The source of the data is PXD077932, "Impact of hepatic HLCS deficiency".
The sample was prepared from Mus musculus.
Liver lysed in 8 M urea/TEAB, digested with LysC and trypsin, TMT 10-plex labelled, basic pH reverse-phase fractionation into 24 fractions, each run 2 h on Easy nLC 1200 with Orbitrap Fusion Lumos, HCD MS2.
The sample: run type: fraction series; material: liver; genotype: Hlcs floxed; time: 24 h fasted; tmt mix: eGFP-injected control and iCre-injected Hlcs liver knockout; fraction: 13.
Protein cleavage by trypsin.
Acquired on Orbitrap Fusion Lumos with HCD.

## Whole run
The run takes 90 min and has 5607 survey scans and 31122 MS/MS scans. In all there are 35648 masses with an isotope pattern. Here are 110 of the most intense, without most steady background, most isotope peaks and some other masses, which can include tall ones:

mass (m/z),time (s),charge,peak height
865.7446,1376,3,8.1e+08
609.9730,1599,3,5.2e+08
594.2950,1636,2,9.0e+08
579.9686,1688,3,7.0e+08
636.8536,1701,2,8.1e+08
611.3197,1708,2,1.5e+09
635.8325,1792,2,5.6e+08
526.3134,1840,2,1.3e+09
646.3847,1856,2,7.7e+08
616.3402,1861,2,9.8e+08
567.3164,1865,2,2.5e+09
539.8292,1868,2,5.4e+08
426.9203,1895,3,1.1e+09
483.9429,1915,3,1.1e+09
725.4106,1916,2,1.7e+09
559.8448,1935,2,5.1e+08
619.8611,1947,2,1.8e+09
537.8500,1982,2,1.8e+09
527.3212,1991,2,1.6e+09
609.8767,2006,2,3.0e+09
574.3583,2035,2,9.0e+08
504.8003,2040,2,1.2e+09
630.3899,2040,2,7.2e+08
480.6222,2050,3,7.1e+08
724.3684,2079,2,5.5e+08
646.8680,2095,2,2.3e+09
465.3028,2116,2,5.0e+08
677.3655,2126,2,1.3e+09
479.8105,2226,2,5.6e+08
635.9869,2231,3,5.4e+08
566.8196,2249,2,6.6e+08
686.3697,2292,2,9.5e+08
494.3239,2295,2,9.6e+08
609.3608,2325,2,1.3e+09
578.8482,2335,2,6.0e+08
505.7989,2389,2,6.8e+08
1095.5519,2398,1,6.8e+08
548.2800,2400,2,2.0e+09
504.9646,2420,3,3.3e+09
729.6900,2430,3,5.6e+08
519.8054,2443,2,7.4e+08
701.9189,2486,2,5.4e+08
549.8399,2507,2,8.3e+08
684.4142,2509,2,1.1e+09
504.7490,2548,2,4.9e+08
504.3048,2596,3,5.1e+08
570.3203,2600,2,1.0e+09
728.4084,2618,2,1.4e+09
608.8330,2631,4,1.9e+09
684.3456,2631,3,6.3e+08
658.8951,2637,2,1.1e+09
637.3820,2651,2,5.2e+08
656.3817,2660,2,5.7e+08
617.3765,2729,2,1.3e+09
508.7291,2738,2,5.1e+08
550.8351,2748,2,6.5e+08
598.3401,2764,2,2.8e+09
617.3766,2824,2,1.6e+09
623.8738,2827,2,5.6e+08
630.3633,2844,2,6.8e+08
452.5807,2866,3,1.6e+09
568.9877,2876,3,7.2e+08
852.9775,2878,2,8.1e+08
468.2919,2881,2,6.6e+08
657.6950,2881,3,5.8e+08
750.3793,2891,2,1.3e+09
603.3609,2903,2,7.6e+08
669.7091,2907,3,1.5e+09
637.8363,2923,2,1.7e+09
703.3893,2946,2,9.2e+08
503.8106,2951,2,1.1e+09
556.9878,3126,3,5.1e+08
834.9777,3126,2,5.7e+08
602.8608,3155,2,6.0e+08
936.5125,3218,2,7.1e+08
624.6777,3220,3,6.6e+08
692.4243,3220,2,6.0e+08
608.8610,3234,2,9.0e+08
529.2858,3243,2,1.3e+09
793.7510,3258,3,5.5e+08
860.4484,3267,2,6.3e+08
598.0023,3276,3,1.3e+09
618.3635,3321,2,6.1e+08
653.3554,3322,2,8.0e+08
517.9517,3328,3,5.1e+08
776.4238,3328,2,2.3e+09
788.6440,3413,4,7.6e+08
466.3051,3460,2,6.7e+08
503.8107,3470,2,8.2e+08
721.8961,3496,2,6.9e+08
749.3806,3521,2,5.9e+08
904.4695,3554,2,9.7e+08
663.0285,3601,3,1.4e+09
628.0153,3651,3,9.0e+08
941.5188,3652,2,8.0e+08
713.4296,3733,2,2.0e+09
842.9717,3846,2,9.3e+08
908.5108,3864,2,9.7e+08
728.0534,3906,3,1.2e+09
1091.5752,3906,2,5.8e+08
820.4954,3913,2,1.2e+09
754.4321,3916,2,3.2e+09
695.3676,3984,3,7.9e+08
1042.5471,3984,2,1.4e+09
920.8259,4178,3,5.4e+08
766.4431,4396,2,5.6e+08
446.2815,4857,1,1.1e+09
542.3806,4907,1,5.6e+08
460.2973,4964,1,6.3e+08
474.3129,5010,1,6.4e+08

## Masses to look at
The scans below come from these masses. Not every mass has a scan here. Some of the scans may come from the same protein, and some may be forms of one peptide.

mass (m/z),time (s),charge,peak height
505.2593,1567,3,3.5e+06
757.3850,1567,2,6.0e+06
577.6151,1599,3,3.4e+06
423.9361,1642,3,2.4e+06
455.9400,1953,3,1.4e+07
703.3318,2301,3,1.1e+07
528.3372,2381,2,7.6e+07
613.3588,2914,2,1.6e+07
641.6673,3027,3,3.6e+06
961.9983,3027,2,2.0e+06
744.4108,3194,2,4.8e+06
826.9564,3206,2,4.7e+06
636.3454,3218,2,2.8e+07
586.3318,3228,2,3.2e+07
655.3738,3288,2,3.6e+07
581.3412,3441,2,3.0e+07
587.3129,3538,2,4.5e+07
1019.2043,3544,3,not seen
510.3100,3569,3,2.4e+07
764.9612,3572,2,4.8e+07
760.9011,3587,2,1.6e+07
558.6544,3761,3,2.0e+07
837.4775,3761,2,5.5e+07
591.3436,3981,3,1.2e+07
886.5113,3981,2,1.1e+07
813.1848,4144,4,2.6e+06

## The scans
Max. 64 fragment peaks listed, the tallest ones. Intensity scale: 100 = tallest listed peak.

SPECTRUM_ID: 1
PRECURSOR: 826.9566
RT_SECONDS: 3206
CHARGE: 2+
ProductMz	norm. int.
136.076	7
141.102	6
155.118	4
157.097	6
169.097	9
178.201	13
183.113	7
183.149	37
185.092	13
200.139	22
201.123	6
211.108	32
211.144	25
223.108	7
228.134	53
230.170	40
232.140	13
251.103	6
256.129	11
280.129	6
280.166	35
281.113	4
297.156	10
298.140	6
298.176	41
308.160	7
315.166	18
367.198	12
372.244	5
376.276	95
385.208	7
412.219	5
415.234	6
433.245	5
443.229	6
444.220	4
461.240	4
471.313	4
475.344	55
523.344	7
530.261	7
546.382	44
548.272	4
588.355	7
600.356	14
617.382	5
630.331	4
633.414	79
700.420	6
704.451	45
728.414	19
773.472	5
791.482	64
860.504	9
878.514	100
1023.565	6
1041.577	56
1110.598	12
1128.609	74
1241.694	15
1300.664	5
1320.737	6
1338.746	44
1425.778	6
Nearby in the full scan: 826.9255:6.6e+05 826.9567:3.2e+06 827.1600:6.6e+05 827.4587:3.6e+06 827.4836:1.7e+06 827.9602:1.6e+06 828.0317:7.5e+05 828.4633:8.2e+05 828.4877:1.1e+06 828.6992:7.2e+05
Peak labels: 376.276 = y(1) +K(tmt), 475.344 = y(2) +V, 546.382 = y(3) +A, 633.414 = y(4) +S, 704.451 = y(5) +A, 791.482 = y(6) +S, 878.514 = y(7) +S, 1041.577 = y(8) +Y, 1128.609 = y(9) +S, 1241.694 = y(10) +L, 1338.746 = y(11) +P, 1425.778 = y(12) +S, 228.134 = b(2) +NL, 315.166 = b(3) +S, 412.219 = b(4) +P, 773.472 = y(6)-H2O, 860.504 = y(7)-H2O, 1023.565 = y(8)-H2O, 1110.598 = y(9)-H2O, 1320.737 = y(11)-H2O, 211.108 = b(2)-NH3, 297.156 = b(3)-H2O, 298.140 = b(3)-NH3, 200.139 = a(2), 157.097 = SP-CO internal, 183.113 = LS-H2O internal, 183.149 = PL-CO internal, 185.092 = SP internal, 201.123 = LS internal, 211.144 = PL internal, 223.108 = SY-CO internal, 251.103 = SY internal, 280.166 = LSP-H2O internal, 298.176 = LSP internal, 385.208 = SPLS internal, 461.240 = PLSY internal, 548.272 = PLSYS internal, 136.076 = imm Y, 230.170 = tag ion
Possible peptides: {"NLSPLSYSSASAVK(tmt)": 0.99}

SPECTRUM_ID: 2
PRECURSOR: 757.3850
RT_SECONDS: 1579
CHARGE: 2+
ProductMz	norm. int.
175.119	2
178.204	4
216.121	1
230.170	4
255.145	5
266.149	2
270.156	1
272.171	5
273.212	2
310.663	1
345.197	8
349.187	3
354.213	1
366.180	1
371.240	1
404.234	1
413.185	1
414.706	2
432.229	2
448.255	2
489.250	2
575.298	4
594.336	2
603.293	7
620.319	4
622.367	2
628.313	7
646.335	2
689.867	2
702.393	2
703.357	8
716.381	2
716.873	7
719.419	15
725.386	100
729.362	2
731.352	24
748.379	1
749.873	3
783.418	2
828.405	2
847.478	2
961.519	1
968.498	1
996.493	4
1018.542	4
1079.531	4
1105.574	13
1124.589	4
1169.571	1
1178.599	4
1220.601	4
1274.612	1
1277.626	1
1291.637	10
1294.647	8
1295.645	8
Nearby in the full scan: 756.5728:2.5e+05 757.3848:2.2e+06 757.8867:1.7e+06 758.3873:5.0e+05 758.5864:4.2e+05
Peak labels: 175.119 = y(1) +R, 272.171 = y(2) +P, 371.240 = y(3) +V, 783.418 = y(7), 1169.571 = y(11), 345.197 = b(1) +(tmt)-D, 432.229 = b(2) +S, 489.250 = b(3) +G, 603.293 = b(4) +N, 731.352 = b(5) +Q, 828.405 = b(6) +P, 996.493 = b(8) +PA, 255.145 = y(2)-NH3, 354.213 = y(3)-NH3, 622.367 = y(6)-CH4SO, 719.419 = y(7)-CH4SO, 847.478 = y(8)-CH4SO, 961.519 = y(9)-CH4SO, 1018.542 = y(10)-CH4SO, 1105.574 = y(11)-CH4SO, 1079.531 = b(9)-CH4SO, 1178.599 = b(10)-CH4SO, 404.234 = a(2), 575.298 = a(4), 703.357 = a(5), 968.498 = a(8), 725.386 = parent-CH4SO 2+, 748.379 = parent-H2O 2+, 266.149 = PPA internal, 413.185 = PPAM(ox) internal, 230.170 = tag ion
Possible peptides: {"(tmt)-DSGNQPPAM(ox)VPR": 0.99}

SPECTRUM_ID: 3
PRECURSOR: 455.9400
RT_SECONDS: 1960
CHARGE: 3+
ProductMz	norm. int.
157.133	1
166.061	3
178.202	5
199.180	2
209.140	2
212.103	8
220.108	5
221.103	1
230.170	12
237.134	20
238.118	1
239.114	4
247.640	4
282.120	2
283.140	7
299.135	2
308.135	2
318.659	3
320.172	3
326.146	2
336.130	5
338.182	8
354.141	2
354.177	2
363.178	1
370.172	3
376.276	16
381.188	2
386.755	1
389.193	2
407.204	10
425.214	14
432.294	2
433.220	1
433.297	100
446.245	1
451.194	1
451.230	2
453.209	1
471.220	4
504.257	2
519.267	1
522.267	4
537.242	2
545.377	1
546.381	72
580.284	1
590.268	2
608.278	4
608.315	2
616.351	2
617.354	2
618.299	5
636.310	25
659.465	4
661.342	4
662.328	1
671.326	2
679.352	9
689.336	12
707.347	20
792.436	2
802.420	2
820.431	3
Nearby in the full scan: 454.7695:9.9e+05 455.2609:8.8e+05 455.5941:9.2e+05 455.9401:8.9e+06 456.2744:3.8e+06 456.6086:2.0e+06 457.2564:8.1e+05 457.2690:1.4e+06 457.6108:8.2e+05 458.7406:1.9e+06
Peak labels: 376.276 = y(1) +K(tmt), 433.297 = y(2) +G, 546.381 = y(3) +I, 659.465 = y(4) +I, 237.134 = b(2) +VH, 338.182 = b(3) +T, 425.214 = b(4) +S, 522.267 = b(5) +P, 636.310 = b(6) +N, 318.659 = b(6) 2+, 707.347 = b(7) +A, 354.177 = b(7) 2+, 820.431 = b(8) +I, 320.172 = b(3)-H2O, 407.204 = b(4)-H2O, 504.257 = b(5)-H2O, 618.299 = b(6)-H2O, 689.336 = b(7)-H2O, 802.420 = b(8)-H2O, 209.140 = a(2), 608.315 = a(6), 679.352 = a(7), 792.436 = a(8), 212.103 = PN internal, 221.103 = HT-H2O internal, 239.114 = HT internal, 283.140 = PNA internal, 299.135 = SPN internal, 308.135 = HTS-H2O internal, 326.146 = HTS internal, 370.172 = SPNA internal, 230.170 = tag ion
Possible peptides: {"VHTSPNAIIGK(tmt)": 0.99}

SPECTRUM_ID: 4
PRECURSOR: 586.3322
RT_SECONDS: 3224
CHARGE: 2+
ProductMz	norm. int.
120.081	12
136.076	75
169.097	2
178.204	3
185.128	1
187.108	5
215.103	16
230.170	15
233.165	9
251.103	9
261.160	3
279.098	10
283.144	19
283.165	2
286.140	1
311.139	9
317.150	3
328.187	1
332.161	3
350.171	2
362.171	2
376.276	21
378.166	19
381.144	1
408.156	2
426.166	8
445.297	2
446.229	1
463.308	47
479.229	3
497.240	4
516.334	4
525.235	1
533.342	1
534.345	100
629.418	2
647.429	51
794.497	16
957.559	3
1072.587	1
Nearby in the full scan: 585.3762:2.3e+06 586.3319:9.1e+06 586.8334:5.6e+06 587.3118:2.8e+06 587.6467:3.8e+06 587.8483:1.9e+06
Peak labels: 376.276 = y(1) +K(tmt), 463.308 = y(2) +S, 534.345 = y(3) +A, 647.429 = y(4) +I, 794.497 = y(5) +F, 957.559 = y(6) +Y, 1072.587 = y(7) +D, 215.103 = b(2) +VD, 378.166 = b(3) +Y, 525.235 = b(4) +F, 445.297 = y(2)-H2O, 516.334 = y(3)-H2O, 629.418 = y(4)-H2O, 187.108 = a(2), 350.171 = a(3), 497.240 = a(4), 185.128 = IA internal, 233.165 = FI-CO internal, 251.103 = DY-CO internal, 261.160 = FI internal, 279.098 = DY internal, 283.144 = YF-CO internal, 311.139 = YF internal, 426.166 = DYF internal, 120.081 = imm F, 136.076 = imm Y, 230.170 = tag ion
Possible peptides: {"VDYFIASK(tmt)": 0.99}

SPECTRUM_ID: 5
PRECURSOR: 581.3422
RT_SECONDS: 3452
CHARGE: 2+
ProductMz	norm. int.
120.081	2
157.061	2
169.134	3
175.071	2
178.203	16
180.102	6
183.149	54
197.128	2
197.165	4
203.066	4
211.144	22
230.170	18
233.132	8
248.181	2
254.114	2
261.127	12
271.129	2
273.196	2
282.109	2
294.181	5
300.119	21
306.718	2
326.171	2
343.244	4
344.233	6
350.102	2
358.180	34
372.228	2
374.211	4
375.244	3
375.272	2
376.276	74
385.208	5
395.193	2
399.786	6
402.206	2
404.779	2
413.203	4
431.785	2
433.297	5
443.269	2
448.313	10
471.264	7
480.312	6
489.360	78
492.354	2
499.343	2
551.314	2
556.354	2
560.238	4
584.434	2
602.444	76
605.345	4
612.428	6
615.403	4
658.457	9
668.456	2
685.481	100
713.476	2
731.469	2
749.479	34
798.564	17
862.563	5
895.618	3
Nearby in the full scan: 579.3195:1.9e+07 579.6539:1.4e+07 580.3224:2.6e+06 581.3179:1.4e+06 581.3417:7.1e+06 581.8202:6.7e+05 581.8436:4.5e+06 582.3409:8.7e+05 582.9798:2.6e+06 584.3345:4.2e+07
Peak labels: 376.276 = y(1) +K(tmt), 489.360 = y(2) +L, 602.444 = y(3) +L, 749.479 = y(4) +M(ox), 375.244 = y(4) 2+, 862.563 = y(5) +I, 431.785 = y(5) 2+, 480.312 = y(6) 2+ +P, 203.066 = b(2) +SD, 300.119 = b(3) +P, 413.203 = b(4) +I, 560.238 = b(5) +M(ox), 584.434 = y(3)-H2O, 685.481 = y(4)-CH4SO, 731.469 = y(4)-H2O, 343.244 = y(4)-CH4SO 2+, 798.564 = y(5)-CH4SO, 399.786 = y(5)-CH4SO 2+, 895.618 = y(6)-CH4SO, 448.313 = y(6)-CH4SO 2+, 282.109 = b(3)-H2O, 395.193 = b(4)-H2O, 175.071 = a(2), 385.208 = a(4), 183.149 = PI-CO internal, 211.144 = PI internal, 233.132 = IM(ox)-CO internal, 261.127 = IM(ox) internal, 326.171 = DPI internal, 358.180 = PIM(ox) internal, 374.211 = IM(ox)L internal, 471.264 = PIM(ox)L internal, 230.170 = tag ion
Possible peptides: {"SDPIM(ox)LLK(tmt)": 0.99}

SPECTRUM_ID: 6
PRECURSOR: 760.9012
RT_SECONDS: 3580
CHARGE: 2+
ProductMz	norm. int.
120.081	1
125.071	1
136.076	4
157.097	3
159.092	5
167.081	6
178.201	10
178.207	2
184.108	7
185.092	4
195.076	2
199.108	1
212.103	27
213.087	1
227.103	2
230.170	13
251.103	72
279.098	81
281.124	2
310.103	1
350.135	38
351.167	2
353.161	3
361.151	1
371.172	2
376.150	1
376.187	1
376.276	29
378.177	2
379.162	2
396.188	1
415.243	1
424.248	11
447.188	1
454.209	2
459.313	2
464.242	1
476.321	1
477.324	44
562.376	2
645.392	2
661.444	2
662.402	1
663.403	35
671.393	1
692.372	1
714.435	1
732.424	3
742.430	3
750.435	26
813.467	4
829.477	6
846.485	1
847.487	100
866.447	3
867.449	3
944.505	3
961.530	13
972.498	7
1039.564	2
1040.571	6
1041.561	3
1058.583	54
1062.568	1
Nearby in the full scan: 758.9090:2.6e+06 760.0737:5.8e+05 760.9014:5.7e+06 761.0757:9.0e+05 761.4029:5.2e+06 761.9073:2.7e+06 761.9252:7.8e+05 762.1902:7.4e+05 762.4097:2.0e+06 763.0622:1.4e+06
Peak labels: 376.276 = y(1) +K(tmt), 477.324 = y(2) +T, 663.403 = y(3) +W, 750.435 = y(4) +S, 847.487 = y(5) +P, 424.248 = y(5) 2+, 961.530 = y(6) +N, 1058.583 = y(7) +P, 279.098 = b(2) +DY, 350.135 = b(3) +A, 459.313 = y(2)-H2O, 645.392 = y(3)-H2O, 732.424 = y(4)-H2O, 829.477 = y(5)-H2O, 415.243 = y(5)-H2O 2+, 944.505 = y(6)-NH3, 1040.571 = y(7)-H2O, 1041.561 = y(7)-NH3, 251.103 = a(2), 157.097 = PS-CO internal, 167.081 = PS-H2O internal, 184.108 = PN-CO internal, 185.092 = PS internal, 212.103 = PN internal, 353.161 = PSW-H2O internal, 371.172 = PSW internal, 396.188 = PNPS internal, 136.076 = imm Y, 159.092 = imm W, 230.170 = tag ion
Possible peptides: {"DYALPNPSWTK(tmt)": 0.99}

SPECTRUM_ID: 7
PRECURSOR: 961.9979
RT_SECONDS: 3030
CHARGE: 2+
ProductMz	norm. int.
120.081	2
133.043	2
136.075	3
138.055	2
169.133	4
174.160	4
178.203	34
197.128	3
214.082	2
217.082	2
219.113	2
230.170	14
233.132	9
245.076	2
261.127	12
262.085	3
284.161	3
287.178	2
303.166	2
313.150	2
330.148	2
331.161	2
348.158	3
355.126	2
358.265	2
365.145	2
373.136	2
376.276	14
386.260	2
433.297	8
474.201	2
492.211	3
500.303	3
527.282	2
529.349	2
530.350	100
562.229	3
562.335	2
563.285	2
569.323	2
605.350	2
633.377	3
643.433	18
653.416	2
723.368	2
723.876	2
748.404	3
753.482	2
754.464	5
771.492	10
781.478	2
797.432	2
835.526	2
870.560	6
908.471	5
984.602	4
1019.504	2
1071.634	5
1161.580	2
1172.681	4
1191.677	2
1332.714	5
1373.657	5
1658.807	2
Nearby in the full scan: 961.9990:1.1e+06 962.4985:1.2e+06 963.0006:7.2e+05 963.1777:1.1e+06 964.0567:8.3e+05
Peak labels: 376.276 = y(1) +K(tmt), 433.297 = y(2) +G, 530.350 = y(3) +P, 643.433 = y(4) +L, 771.492 = y(5) +Q, 870.560 = y(6) +V, 984.602 = y(7) +N, 1071.634 = y(8) +S, 1172.681 = y(9) +T, 1332.714 = y(10) +C(cam), 261.127 = b(2) +M(ox)L, 348.158 = b(3) +S, 492.211 = b(5) +SG, 358.265 = y(1)-H2O, 754.464 = y(5)-NH3, 197.128 = b(2)-CH4SO, 284.161 = b(3)-CH4SO, 330.148 = b(3)-H2O, 474.201 = b(5)-H2O, 527.282 = b(6)-CH4SO, 233.132 = a(2), 262.085 = C(cam)T internal, 331.161 = SSGV internal, 133.043 = imm C(cam), 230.170 = tag ion
Possible peptides: {"M(ox)LSSGVC(cam)TSNVQLPGK(tmt)": 0.99}

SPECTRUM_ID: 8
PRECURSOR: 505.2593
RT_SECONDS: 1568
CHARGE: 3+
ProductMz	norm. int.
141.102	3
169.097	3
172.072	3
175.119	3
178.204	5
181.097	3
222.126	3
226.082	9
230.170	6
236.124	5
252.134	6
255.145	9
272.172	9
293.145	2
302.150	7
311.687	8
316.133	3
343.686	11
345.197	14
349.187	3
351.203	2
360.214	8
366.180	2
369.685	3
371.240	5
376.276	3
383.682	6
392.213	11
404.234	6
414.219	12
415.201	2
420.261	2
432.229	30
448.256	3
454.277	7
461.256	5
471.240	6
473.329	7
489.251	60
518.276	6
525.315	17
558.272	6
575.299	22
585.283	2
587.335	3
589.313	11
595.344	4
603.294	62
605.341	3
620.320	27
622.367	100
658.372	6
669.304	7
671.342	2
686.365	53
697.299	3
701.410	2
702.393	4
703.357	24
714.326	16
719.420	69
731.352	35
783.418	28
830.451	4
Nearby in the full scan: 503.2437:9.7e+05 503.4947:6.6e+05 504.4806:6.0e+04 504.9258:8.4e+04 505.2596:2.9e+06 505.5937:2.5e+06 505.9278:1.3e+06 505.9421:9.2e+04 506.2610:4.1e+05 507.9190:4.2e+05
The same neutral mass as scan 2, in a different charge state and at about the same time. Recurring here: scan 2's b(2), b(3), b(4), b(5), y(1), y(2), y(3) and y(7).
Peak labels: 175.119 = y(1) +R, 272.172 = y(2) +P, 371.240 = y(3) +V, 518.276 = y(4) +M(ox), 589.313 = y(5) +A, 686.365 = y(6) +P, 343.686 = y(6) 2+, 783.418 = y(7) +P, 392.213 = y(7) 2+, 345.197 = b(1) +(tmt)-D, 432.229 = b(2) +S, 489.251 = b(3) +G, 603.294 = b(4) +N, 731.352 = b(5) +Q, 255.145 = y(2)-NH3, 454.277 = y(4)-CH4SO, 525.315 = y(5)-CH4SO, 622.367 = y(6)-CH4SO, 311.687 = y(6)-CH4SO 2+, 719.420 = y(7)-CH4SO, 360.214 = y(7)-CH4SO 2+, 414.219 = b(2)-H2O, 471.240 = b(3)-H2O, 714.326 = b(5)-NH3, 404.234 = a(2), 461.256 = a(3), 575.299 = a(4), 703.357 = a(5), 141.102 = PA-CO internal, 169.097 = PA internal, 172.072 = GN internal, 316.133 = PAM(ox) internal, 415.201 = PAM(ox)V internal, 230.170 = tag ion
Possible peptides: {"(tmt)-DSGNQPPAM(ox)VPR": 0.99}

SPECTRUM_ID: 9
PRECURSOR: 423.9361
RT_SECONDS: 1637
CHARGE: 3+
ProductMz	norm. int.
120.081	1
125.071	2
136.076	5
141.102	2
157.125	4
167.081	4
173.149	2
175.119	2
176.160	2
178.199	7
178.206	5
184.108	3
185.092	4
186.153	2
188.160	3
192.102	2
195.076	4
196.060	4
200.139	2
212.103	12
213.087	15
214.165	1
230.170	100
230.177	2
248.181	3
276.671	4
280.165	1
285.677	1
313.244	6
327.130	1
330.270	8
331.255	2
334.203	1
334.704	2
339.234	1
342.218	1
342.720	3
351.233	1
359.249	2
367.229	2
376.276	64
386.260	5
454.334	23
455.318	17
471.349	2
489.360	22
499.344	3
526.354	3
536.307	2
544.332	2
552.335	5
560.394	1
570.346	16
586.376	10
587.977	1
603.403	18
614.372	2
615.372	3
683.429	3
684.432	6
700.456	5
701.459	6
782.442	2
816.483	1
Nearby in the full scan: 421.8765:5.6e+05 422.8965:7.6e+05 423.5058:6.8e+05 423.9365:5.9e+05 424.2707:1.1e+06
Peak labels: 376.276 = y(1) +K(tmt), 489.360 = y(2) +I, 603.403 = y(3) +N, 700.456 = y(4) +P, 455.318 = b(2) +K(tmt)P, 570.346 = b(3) +D, 285.677 = b(3) 2+, 334.203 = b(4) 2+ +P, 359.249 = y(1)-NH3, 471.349 = y(2)-H2O, 586.376 = y(3)-NH3, 683.429 = y(4)-NH3, 342.218 = y(4)-NH3 2+, 552.335 = b(3)-H2O, 276.671 = b(3)-H2O 2+, 330.270 = a(1), 327.130 = DPN internal, 230.170 = tag ion
Possible peptides: {"K(tmt)PDPNIK(tmt)": 0.75}

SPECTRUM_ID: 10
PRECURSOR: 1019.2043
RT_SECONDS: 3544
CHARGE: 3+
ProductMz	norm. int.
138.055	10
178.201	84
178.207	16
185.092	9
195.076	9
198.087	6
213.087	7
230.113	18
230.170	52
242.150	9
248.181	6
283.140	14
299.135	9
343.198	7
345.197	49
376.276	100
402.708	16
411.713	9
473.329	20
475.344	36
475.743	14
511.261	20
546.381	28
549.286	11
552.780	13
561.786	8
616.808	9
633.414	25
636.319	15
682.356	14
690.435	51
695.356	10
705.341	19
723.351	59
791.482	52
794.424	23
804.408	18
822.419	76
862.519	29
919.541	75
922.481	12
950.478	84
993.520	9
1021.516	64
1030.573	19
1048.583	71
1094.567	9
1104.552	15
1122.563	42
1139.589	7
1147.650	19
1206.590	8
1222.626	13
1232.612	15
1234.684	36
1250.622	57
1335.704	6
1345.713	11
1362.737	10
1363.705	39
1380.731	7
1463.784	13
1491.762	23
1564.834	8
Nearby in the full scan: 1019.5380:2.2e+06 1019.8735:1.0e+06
Peak labels: 376.276 = y(1) +K(tmt), 475.344 = y(2) +V, 546.381 = y(3) +A, 633.414 = y(4) +S, 690.435 = y(5) +G, 791.482 = y(6) +T, 862.519 = y(7) +A, 919.541 = y(8) +G, 1048.583 = y(9) +E, 1147.650 = y(10) +V, 1234.684 = y(11) +S, 1362.737 = y(12) +Q, 1463.784 = y(13) +T, 1564.834 = y(14) +T, 345.197 = b(1) +(tmt)-N(deam), 549.286 = b(3) +GF, 636.319 = b(4) +S, 723.351 = b(5) +S, 822.419 = b(6) +V, 950.478 = b(7) +Q, 1021.516 = b(8) +A, 1122.563 = b(9) +T, 1250.622 = b(10) +Q, 1363.705 = b(11) +L, 1491.762 = b(12) +Q, 1030.573 = y(9)-H2O, 705.341 = b(5)-H2O, 804.408 = b(6)-H2O, 1104.552 = b(9)-H2O, 1232.612 = b(10)-H2O, 695.356 = a(5), 794.424 = a(6), 922.481 = a(7), 993.520 = a(8), 1094.567 = a(9), 1222.626 = a(10), 1335.704 = a(11), 230.113 = TQ internal, 242.150 = QL internal, 343.198 = TQL internal, 230.170 = tag ion
Possible peptides: {"(tmt)-N(deam)GFSSVQATQLQTTQSVEGATGSAVK(tmt)": 0.99}

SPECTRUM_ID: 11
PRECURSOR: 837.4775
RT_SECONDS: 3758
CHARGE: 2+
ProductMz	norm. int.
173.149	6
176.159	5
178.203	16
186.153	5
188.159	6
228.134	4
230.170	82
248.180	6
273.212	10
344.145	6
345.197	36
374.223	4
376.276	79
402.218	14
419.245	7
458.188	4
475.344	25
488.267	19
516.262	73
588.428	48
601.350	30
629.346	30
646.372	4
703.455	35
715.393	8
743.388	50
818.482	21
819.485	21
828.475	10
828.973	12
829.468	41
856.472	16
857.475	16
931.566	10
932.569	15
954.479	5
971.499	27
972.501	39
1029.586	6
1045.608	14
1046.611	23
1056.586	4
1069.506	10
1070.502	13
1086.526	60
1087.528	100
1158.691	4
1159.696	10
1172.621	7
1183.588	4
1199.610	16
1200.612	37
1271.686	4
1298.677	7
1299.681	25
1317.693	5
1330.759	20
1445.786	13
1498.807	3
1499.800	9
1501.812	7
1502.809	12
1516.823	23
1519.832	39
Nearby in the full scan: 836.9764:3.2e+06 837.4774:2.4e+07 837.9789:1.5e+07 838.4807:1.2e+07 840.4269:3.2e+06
Peak labels: 376.276 = y(1) +K(tmt), 475.344 = y(2) +V, 588.428 = y(3) +L, 703.455 = y(4) +D, 818.482 = y(5) +D, 931.566 = y(6) +I, 1045.608 = y(7) +N, 1158.691 = y(8) +I, 345.197 = b(1) +(tmt)-D, 402.218 = b(2) +G, 516.262 = b(3) +N, 629.346 = b(4) +I, 743.388 = b(5) +N, 856.472 = b(6) +I, 971.499 = b(7) +D, 1086.526 = b(8) +D, 1199.610 = b(9) +L, 1298.677 = b(10) +V, 954.479 = b(7)-NH3, 1069.506 = b(8)-NH3, 374.223 = a(2), 488.267 = a(3), 601.350 = a(4), 715.393 = a(5), 828.475 = parent-H2O 2+, 228.134 = NI internal, 344.145 = IDD internal, 458.188 = NIDD internal, 230.170 = tag ion, 819.485 = y(5) isotope, 828.973 = parent-H2O 2+ isotope, 857.475 = b(6) isotope, 1070.502 = b(8)-NH3 isotope
Possible peptides: {"(tmt)-DGNINIDDLVK(tmt)": 0.99}

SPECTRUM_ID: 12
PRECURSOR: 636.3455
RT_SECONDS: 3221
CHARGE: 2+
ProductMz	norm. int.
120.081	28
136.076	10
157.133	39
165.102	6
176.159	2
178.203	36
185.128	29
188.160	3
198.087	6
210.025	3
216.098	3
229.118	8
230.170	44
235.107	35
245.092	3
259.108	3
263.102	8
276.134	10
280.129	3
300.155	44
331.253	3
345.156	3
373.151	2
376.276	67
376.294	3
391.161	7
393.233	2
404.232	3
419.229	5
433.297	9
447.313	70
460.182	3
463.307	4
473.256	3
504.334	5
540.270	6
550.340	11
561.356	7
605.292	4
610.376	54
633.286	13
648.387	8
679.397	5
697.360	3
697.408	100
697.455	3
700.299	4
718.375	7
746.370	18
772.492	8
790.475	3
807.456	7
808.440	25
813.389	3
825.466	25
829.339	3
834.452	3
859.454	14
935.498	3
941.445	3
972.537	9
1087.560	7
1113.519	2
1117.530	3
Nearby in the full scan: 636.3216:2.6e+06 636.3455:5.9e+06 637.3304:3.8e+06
Peak labels: 376.276 = y(1) +K(tmt), 447.313 = y(2) +A, 610.376 = y(3) +Y, 697.408 = y(4) +S, 825.466 = y(5) +Q, 972.537 = y(6) +F, 1087.560 = y(7) +D, 185.128 = b(2) +AL, 300.155 = b(3) +D, 679.397 = y(4)-H2O, 807.456 = y(5)-H2O, 808.440 = y(5)-NH3, 404.232 = y(5)-H2O 2+, 157.133 = a(2), 198.087 = QS-H2O internal, 216.098 = QS internal, 229.118 = LD internal, 235.107 = YA internal, 263.102 = DF internal, 276.134 = FQ internal, 391.161 = DFQ internal, 120.081 = imm F, 136.076 = imm Y, 230.170 = tag ion
Possible peptides: {"ALDFQSYAK(tmt)": 0.99}

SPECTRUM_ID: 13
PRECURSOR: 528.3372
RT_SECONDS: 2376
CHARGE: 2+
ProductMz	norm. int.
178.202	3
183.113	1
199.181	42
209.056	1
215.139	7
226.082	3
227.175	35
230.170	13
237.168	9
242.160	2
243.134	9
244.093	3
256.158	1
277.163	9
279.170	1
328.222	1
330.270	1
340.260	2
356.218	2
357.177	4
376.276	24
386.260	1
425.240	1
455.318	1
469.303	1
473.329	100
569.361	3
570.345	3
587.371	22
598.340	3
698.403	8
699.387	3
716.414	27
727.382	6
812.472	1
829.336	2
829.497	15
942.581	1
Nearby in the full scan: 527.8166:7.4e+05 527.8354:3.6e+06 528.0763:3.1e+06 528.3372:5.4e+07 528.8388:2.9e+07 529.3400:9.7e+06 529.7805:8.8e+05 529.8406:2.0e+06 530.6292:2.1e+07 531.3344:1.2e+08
Peak labels: 376.276 = y(1) +K(tmt), 473.329 = y(2) +P, 587.371 = y(3) +N, 716.414 = y(4) +E, 829.497 = y(5) +I, 942.581 = y(6) +L, 227.175 = b(2) +IL, 340.260 = b(3) +I, 469.303 = b(4) +E, 455.318 = y(2)-H2O, 569.361 = y(3)-H2O, 570.345 = y(3)-NH3, 698.403 = y(4)-H2O, 699.387 = y(4)-NH3, 812.472 = y(5)-NH3, 199.181 = a(2), 215.139 = IE-CO internal, 226.082 = EN-H2O internal, 243.134 = IE internal, 244.093 = EN internal, 356.218 = LIE internal, 357.177 = IEN internal, 230.170 = tag ion
Possible peptides: {"ILIENPK(tmt)": 0.70, "LLLENPK(tmt)": 0.30}
Mass alone cannot separate the I and L versions.

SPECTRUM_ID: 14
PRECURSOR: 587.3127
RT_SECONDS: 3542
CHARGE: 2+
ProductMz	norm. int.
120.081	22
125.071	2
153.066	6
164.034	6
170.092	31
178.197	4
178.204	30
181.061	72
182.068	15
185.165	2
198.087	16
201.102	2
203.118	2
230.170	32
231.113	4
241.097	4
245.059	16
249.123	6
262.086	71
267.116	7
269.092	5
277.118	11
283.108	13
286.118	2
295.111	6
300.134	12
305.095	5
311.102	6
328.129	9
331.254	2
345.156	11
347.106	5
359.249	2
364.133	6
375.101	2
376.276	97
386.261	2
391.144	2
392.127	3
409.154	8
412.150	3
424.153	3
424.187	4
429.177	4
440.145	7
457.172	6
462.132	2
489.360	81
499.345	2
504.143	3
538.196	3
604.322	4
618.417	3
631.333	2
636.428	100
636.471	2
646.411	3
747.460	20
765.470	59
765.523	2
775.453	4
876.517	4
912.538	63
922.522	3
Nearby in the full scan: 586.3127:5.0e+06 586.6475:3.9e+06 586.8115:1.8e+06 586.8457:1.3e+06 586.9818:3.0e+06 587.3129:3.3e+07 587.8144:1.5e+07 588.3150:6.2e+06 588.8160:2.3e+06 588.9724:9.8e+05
Peak labels: 376.276 = y(1) +K(tmt), 489.360 = y(2) +L, 636.428 = y(3) +F, 765.470 = y(4) +E, 912.538 = y(5) +F, 262.086 = b(2) +NM(ox), 409.154 = b(3) +F, 538.196 = b(4) +E, 359.249 = y(1)-NH3, 618.417 = y(3)-H2O, 747.460 = y(4)-H2O, 198.087 = b(2)-CH4SO, 245.059 = b(2)-NH3, 345.156 = b(3)-CH4SO, 391.144 = b(3)-H2O, 392.127 = b(3)-NH3, 249.123 = FE-CO internal, 267.116 = M(ox)F-CO internal, 277.118 = FE internal, 295.111 = M(ox)F internal, 424.153 = M(ox)FE internal, 424.187 = FEF internal, 120.081 = imm F, 230.170 = tag ion
Possible peptides: {"NM(ox)FEFLK(tmt)": 0.99}

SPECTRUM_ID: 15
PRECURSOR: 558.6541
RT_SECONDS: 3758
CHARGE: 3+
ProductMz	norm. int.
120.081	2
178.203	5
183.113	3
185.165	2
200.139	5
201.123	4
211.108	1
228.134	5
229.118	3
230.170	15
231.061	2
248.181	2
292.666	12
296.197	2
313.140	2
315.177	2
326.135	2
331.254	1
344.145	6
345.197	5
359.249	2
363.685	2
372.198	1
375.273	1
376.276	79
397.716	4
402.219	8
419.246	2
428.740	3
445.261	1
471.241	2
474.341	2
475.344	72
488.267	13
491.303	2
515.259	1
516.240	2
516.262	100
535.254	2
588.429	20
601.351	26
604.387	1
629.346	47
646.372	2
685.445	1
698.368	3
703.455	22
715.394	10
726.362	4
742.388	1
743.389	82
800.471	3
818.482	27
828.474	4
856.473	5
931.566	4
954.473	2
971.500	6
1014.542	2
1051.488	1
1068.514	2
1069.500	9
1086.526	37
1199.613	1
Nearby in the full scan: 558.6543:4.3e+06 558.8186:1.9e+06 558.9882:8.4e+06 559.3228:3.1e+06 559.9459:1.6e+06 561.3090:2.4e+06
The same neutral mass as scan 11, in a different charge state and at about the same time. The peaks in common include that scan's b(8), b(9), y(1), y(2), y(3), y(4), y(5) and y(6).
Peak labels: 376.276 = y(1) +K(tmt), 475.344 = y(2) +V, 588.429 = y(3) +L, 703.455 = y(4) +D, 818.482 = y(5) +D, 931.566 = y(6) +I, 345.197 = b(1) +(tmt)-D, 402.219 = b(2) +G, 516.262 = b(3) +N, 629.346 = b(4) +I, 743.389 = b(5) +N, 856.473 = b(6) +I, 971.500 = b(7) +D, 1086.526 = b(8) +D, 1199.613 = b(9) +L, 359.249 = y(1)-NH3, 685.445 = y(4)-H2O, 800.471 = y(5)-H2O, 726.362 = b(5)-NH3, 954.473 = b(7)-NH3, 1068.514 = b(8)-H2O, 1069.500 = b(8)-NH3, 488.267 = a(3), 601.351 = a(4), 715.394 = a(5), 828.474 = a(6), 200.139 = NI-CO internal, 201.123 = ID-CO internal, 228.134 = NI internal, 229.118 = ID internal, 231.061 = DD internal, 344.145 = IDD internal, 230.170 = tag ion
Possible peptides: {"(tmt)-DGNINIDDLVK(tmt)": 0.99}

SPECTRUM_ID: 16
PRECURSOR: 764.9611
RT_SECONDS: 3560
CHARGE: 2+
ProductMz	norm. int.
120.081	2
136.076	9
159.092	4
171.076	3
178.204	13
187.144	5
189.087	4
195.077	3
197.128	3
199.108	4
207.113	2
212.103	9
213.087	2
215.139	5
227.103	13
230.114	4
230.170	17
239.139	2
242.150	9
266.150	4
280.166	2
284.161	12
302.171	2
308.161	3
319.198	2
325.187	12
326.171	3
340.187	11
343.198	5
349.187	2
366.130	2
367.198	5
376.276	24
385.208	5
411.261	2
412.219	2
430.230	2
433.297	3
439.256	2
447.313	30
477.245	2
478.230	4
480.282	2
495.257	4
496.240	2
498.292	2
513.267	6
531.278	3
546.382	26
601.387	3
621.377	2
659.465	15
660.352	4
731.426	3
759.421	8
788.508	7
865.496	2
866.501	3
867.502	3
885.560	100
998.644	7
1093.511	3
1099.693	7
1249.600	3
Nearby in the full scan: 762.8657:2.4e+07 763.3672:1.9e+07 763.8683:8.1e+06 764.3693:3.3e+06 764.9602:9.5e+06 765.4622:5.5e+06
Peak labels: 376.276 = y(1) +K(tmt), 447.313 = y(2) +A, 546.382 = y(3) +V, 659.465 = y(4) +I, 788.508 = y(5) +E, 885.560 = y(6) +P, 998.644 = y(7) +L, 1099.693 = y(8) +T, 189.087 = b(2) +ST, 302.171 = b(3) +L, 430.230 = b(4) +Q, 531.278 = b(5) +T, 171.076 = b(2)-H2O, 284.161 = b(3)-H2O, 412.219 = b(4)-H2O, 513.267 = b(5)-H2O, 187.144 = TL-CO internal, 197.128 = TL-H2O internal, 199.108 = PE-CO internal, 212.103 = QT-H2O internal, 215.139 = TL internal, 227.103 = PE internal, 230.114 = QT internal, 242.150 = LQ internal, 325.187 = TLQ-H2O internal, 340.187 = LPE internal, 343.198 = TLQ internal, 439.256 = PEIV internal, 230.170 = tag ion
Possible peptides: {"STLQTLPEIVAK(tmt)": 0.99}

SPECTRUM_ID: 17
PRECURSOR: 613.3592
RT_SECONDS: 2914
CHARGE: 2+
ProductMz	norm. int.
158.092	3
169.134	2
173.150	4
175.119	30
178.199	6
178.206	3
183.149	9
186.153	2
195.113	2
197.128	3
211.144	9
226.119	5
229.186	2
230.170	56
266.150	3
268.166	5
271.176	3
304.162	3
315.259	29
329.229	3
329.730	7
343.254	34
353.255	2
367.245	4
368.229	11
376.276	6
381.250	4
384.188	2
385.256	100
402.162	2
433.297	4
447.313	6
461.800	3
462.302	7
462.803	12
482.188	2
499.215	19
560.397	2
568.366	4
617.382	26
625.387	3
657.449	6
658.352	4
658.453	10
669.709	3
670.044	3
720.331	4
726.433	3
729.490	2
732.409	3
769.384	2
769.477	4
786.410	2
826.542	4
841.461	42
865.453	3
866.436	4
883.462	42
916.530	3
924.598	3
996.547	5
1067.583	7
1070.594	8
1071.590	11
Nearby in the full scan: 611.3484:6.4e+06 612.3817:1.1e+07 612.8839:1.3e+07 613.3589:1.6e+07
Peak labels: 175.119 = y(1) +R, 385.256 = y(3) +PL, 658.352 = y(6) +GTD, 786.410 = y(7) +Q, 883.462 = y(8) +P, 343.254 = b(1) +(tmt)-L, 568.366 = b(3) +PQ, 625.387 = b(4) +G, 726.433 = b(5) +T, 841.461 = b(6) +D, 158.092 = y(1)-NH3, 271.176 = y(2)-NH3, 367.245 = y(3)-H2O, 368.229 = y(3)-NH3, 769.384 = y(7)-NH3, 865.453 = y(8)-H2O, 866.436 = y(8)-NH3, 315.259 = a(1), 183.149 = PL-CO internal, 211.144 = PL internal, 226.119 = PQ internal, 384.188 = PQGT internal, 402.162 = QGTD internal, 499.215 = PQGTD internal, 230.170 = tag ion
Possible peptides: {"(tmt)-LPQGTDPLR": 0.99}

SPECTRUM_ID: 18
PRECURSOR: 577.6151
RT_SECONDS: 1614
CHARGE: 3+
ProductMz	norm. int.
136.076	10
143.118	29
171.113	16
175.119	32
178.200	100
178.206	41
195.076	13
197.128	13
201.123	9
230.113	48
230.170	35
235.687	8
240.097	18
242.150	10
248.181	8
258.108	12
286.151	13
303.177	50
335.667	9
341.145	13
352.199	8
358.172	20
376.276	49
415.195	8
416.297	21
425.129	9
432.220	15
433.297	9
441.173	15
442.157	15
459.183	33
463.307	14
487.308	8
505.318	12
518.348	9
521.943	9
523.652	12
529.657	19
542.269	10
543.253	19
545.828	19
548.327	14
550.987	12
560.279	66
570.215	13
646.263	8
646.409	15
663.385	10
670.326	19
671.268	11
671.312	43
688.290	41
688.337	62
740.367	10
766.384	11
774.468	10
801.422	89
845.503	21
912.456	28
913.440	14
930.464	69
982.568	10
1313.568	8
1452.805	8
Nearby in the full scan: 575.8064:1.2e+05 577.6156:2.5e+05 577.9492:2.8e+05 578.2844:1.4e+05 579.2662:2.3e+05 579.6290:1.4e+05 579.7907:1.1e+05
Peak labels: 175.119 = y(1) +R, 303.177 = y(2) +Q, 432.220 = y(3) +E, 560.279 = y(4) +Q, 688.337 = y(5) +Q, 801.422 = y(6) +L, 930.464 = y(7) +E, 230.113 = b(2) +TQ, 358.172 = b(3) +Q, 688.290 = b(6) +TND, 286.151 = y(2)-NH3, 415.195 = y(3)-NH3, 542.269 = y(4)-H2O, 543.253 = y(4)-NH3, 670.326 = y(5)-H2O, 671.312 = y(5)-NH3, 335.667 = y(5)-H2O 2+, 912.456 = y(7)-H2O, 913.440 = y(7)-NH3, 341.145 = b(3)-NH3, 671.268 = b(6)-NH3, 240.097 = QE-H2O internal, 242.150 = LQ internal, 258.108 = QE internal, 459.183 = QTND internal
Possible peptides: {"TQQTNDIELQQEQR": 0.99}

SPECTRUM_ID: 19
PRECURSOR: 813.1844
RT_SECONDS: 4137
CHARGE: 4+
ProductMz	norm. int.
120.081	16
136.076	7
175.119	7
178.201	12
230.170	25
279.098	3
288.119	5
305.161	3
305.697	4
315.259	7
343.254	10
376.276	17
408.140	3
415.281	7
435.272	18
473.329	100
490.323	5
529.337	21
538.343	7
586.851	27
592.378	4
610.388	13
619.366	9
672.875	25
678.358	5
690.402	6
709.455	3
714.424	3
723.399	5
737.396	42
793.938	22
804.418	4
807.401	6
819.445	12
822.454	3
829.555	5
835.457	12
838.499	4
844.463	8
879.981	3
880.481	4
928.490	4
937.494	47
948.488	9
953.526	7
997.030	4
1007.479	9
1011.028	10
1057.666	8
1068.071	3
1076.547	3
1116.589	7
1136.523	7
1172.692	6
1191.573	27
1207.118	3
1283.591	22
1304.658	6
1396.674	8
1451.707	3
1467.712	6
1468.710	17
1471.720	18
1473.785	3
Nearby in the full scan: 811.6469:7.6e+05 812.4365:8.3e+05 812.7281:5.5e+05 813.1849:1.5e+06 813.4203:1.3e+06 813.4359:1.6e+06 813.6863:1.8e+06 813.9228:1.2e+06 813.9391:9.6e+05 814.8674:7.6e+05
Peak labels: 376.276 = y(1) +K(tmt), 473.329 = y(2) +P, 610.388 = y(3) +H, 305.697 = y(3) 2+, 709.455 = y(4) +V, 838.499 = y(5) +E, 953.526 = y(6) +D, 1116.589 = y(7) +Y, 829.555 = b(3) +(tmt)-K(tmt)IE, 415.281 = b(3) 2+, 1057.666 = b(5) +ID, 529.337 = b(5) 2+, 1172.692 = b(6) +N(deam), 586.851 = b(6) 2+, 672.875 = b(8) 2+ +GD, 1473.785 = b(9) +E, 737.396 = b(9) 2+, 793.938 = b(10) 2+ +L, 844.463 = b(11) 2+ +T, 879.981 = b(12) 2+ +A, 937.494 = b(13) 2+ +D, 1011.028 = b(14) 2+ +F, 592.378 = y(3)-H2O, 835.457 = b(11)-H2O 2+, 928.490 = b(13)-H2O 2+, 279.098 = YD internal, 288.119 = TAD internal, 408.140 = YDE internal, 120.081 = imm F, 136.076 = imm Y, 230.170 = tag ion, 880.481 = b(12) 2+ isotope
Possible peptides: {"(tmt)-K(tmt)IEIDN(deam)GDELTADFLYDEVHPK(tmt)": 0.99}

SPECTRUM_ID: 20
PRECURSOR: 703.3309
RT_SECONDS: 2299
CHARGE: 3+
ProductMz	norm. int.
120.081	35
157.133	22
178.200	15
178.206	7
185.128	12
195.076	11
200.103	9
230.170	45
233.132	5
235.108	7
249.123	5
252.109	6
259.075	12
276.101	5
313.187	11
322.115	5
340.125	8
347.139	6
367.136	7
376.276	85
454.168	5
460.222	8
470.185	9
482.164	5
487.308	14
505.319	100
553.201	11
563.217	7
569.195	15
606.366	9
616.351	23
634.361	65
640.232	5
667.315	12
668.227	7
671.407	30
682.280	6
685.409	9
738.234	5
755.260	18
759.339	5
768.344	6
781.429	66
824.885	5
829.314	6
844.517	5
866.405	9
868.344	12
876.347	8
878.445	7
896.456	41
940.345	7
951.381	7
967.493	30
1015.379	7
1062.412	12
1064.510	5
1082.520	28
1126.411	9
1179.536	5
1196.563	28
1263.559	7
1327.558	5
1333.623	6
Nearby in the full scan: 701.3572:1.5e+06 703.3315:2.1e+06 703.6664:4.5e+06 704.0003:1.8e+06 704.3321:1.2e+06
Peak labels: 376.276 = y(1) +K(tmt), 505.319 = y(2) +E, 634.361 = y(3) +E, 781.429 = y(4) +F, 896.456 = y(5) +D, 967.493 = y(6) +A, 1082.520 = y(7) +D, 1196.563 = y(8) +N, 1333.623 = y(9) +H, 667.315 = y(9) 2+, 768.344 = y(11) 2+ +SD, 824.885 = y(12) 2+ +I, 185.128 = b(2) +LA, 313.187 = b(3) +Q, 460.222 = b(4) +M(ox), 1327.558 = b(12), 487.308 = y(2)-H2O, 616.351 = y(3)-H2O, 878.445 = y(5)-H2O, 1064.510 = y(7)-H2O, 1179.536 = y(8)-NH3, 759.339 = y(11)-H2O 2+, 1263.559 = b(12)-CH4SO, 157.133 = a(2), 200.103 = AQ internal, 252.109 = HN internal, 276.101 = QM(ox) internal, 322.115 = SDH-H2O internal, 340.125 = SDH internal, 347.139 = AQM(ox) internal, 367.136 = DHN internal, 454.168 = SDHN internal, 482.164 = DHND internal, 120.081 = imm F, 230.170 = tag ion
Possible peptides: {"LAQM(ox)ISDHNDADFEEK(tmt)": 0.99}

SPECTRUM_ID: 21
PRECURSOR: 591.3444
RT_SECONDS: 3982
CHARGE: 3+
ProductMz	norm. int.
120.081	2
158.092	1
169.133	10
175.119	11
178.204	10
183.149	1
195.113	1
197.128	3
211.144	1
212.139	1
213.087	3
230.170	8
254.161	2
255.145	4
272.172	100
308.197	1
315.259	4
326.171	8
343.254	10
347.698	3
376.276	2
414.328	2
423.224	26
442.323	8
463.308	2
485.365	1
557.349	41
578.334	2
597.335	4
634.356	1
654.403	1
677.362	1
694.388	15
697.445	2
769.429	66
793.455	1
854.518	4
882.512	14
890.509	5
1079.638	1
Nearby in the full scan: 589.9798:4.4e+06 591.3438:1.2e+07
Peak labels: 175.119 = y(1) +R, 272.172 = y(2) +P, 597.335 = y(5) +PID, 694.388 = y(6) +P, 347.698 = y(6) 2+, 793.455 = y(7) +V, 890.509 = y(8) +P, 343.254 = b(1) +(tmt)-L, 442.323 = b(2) +V, 557.349 = b(3) +D, 654.403 = b(4) +P, 769.429 = b(5) +D, 882.512 = b(6) +I, 158.092 = y(1)-NH3, 254.161 = y(2)-H2O, 255.145 = y(2)-NH3, 677.362 = y(6)-NH3, 315.259 = a(1), 414.328 = a(2), 854.518 = a(6), 169.133 = PV-CO internal, 183.149 = IP-CO internal, 195.113 = PP internal, 197.128 = PV internal, 211.144 = IP internal, 213.087 = DP internal, 308.197 = PPI internal, 326.171 = PDI internal, 423.224 = PDIP internal, 230.170 = tag ion
Possible peptides: {"(tmt)-LVDPDIPVPPIDPR": 0.99}

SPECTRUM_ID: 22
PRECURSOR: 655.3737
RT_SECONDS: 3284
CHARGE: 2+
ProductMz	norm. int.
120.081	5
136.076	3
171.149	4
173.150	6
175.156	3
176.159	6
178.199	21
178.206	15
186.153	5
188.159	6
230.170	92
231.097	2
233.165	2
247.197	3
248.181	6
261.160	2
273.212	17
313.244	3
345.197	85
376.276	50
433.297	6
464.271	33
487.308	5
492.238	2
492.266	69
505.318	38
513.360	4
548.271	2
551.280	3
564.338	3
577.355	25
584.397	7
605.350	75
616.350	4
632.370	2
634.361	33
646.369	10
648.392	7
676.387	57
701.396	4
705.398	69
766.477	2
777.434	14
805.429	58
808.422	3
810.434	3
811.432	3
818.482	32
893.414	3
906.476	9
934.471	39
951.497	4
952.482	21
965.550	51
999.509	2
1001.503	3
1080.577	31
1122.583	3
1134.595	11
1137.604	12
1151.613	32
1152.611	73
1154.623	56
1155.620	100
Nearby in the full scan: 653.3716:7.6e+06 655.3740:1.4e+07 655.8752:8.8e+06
Peak labels: 376.276 = y(1) +K(tmt), 505.318 = y(2) +E, 634.361 = y(3) +E, 705.398 = y(4) +A, 818.482 = y(5) +L, 965.550 = y(6) +F, 345.197 = b(1) +(tmt)-D, 492.266 = b(2) +F, 605.350 = b(3) +L, 676.387 = b(4) +A, 805.429 = b(5) +E, 934.471 = b(6) +E, 487.308 = y(2)-H2O, 616.350 = y(3)-H2O, 464.271 = a(2), 577.355 = a(3), 648.392 = a(4), 777.434 = a(5), 906.476 = a(6), 646.369 = parent-H2O 2+, 233.165 = FL-CO internal, 261.160 = FL internal, 120.081 = imm F, 230.170 = tag ion
Possible peptides: {"(tmt)-DFLAEEK(tmt)": 0.99}

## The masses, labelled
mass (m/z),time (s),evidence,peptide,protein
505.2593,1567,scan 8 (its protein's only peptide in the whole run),(tmt)-DSGNQPPAM(ox)VPR,Gstk1 (rests on one peptide)
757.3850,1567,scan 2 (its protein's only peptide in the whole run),(tmt)-DSGNQPPAM(ox)VPR,Gstk1 (rests on one peptide)
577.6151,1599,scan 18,TQQTNDIELQQEQR,Manba
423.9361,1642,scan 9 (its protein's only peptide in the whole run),K(tmt)PDPNIK(tmt) (uncertain),"Dync1li2, if the peptide is right (rests on one peptide)"
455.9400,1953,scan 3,VHTSPNAIIGK(tmt),Tgm1
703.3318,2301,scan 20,LAQM(ox)ISDHNDADFEEK(tmt),Ubap2l
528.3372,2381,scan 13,ILIENPK(tmt) (I or L uncertain),Iars1 (or a close relative)
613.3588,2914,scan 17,(tmt)-LPQGTDPLR,Manba
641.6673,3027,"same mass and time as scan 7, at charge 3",M(ox)LSSGVC(cam)TSNVQLPGK(tmt),Rdh11
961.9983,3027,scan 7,M(ox)LSSGVC(cam)TSNVQLPGK(tmt),Rdh11
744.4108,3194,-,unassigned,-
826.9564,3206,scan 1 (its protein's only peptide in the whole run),NLSPLSYSSASAVK(tmt),Bco2 (rests on one peptide)
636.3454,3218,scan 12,ALDFQSYAK(tmt),Cyp8b1
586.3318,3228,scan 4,VDYFIASK(tmt),Sec62
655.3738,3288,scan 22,(tmt)-DFLAEEK(tmt),Rdh11
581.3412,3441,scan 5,SDPIM(ox)LLK(tmt),Pdha1
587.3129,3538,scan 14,NM(ox)FEFLK(tmt),Cyp8b1
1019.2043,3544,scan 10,(tmt)-N(deam)GFSSVQATQLQTTQSVEGATGSAVK(tmt),Ubap2l
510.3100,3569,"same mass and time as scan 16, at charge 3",STLQTLPEIVAK(tmt),Letm1
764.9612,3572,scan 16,STLQTLPEIVAK(tmt),Letm1
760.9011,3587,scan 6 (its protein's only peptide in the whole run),DYALPNPSWTK(tmt),Them4 (rests on one peptide)
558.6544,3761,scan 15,(tmt)-DGNINIDDLVK(tmt),Letm1
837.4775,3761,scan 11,(tmt)-DGNINIDDLVK(tmt),Letm1
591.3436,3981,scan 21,(tmt)-LVDPDIPVPPIDPR,Cyp8b1
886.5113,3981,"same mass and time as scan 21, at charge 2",(tmt)-LVDPDIPVPPIDPR,Cyp8b1
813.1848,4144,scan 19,(tmt)-K(tmt)IEIDN(deam)GDELTADFLYDEVHPK(tmt),Twf1

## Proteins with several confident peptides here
- Scans 7 and 22: 2 peptides of Retinol dehydrogenase 11 (Rdh11, Q9QYF1). These scans cover residues 24-39 and 110-116 of its 316 residues.
- Scans 10 and 20: 2 peptides of Ubiquitin-associated protein 2-like (Ubap2l, Q80X50). These scans cover residues 38-53 and 639-664 of its 1107 residues.
- Scans 11, 15 and 16: 2 peptides of Mitochondrial proton/calcium exchanger protein (Letm1, Q9Z2I0). These scans cover residues 434-445 and 679-689 of its 738 residues.
- Scans 12, 14 and 21: 3 peptides of 7-alpha-hydroxycholest-4-en-3-one 12-alpha-hydroxylase (Cyp8b1, O88962). These scans cover residues 51-57, 95-103 and 464-477 of its 500 residues.
- Scans 17 and 18: 2 peptides of Beta-mannosidase (Manba, Q8K2I4). These scans cover residues 260-273 and 605-613 of its 879 residues.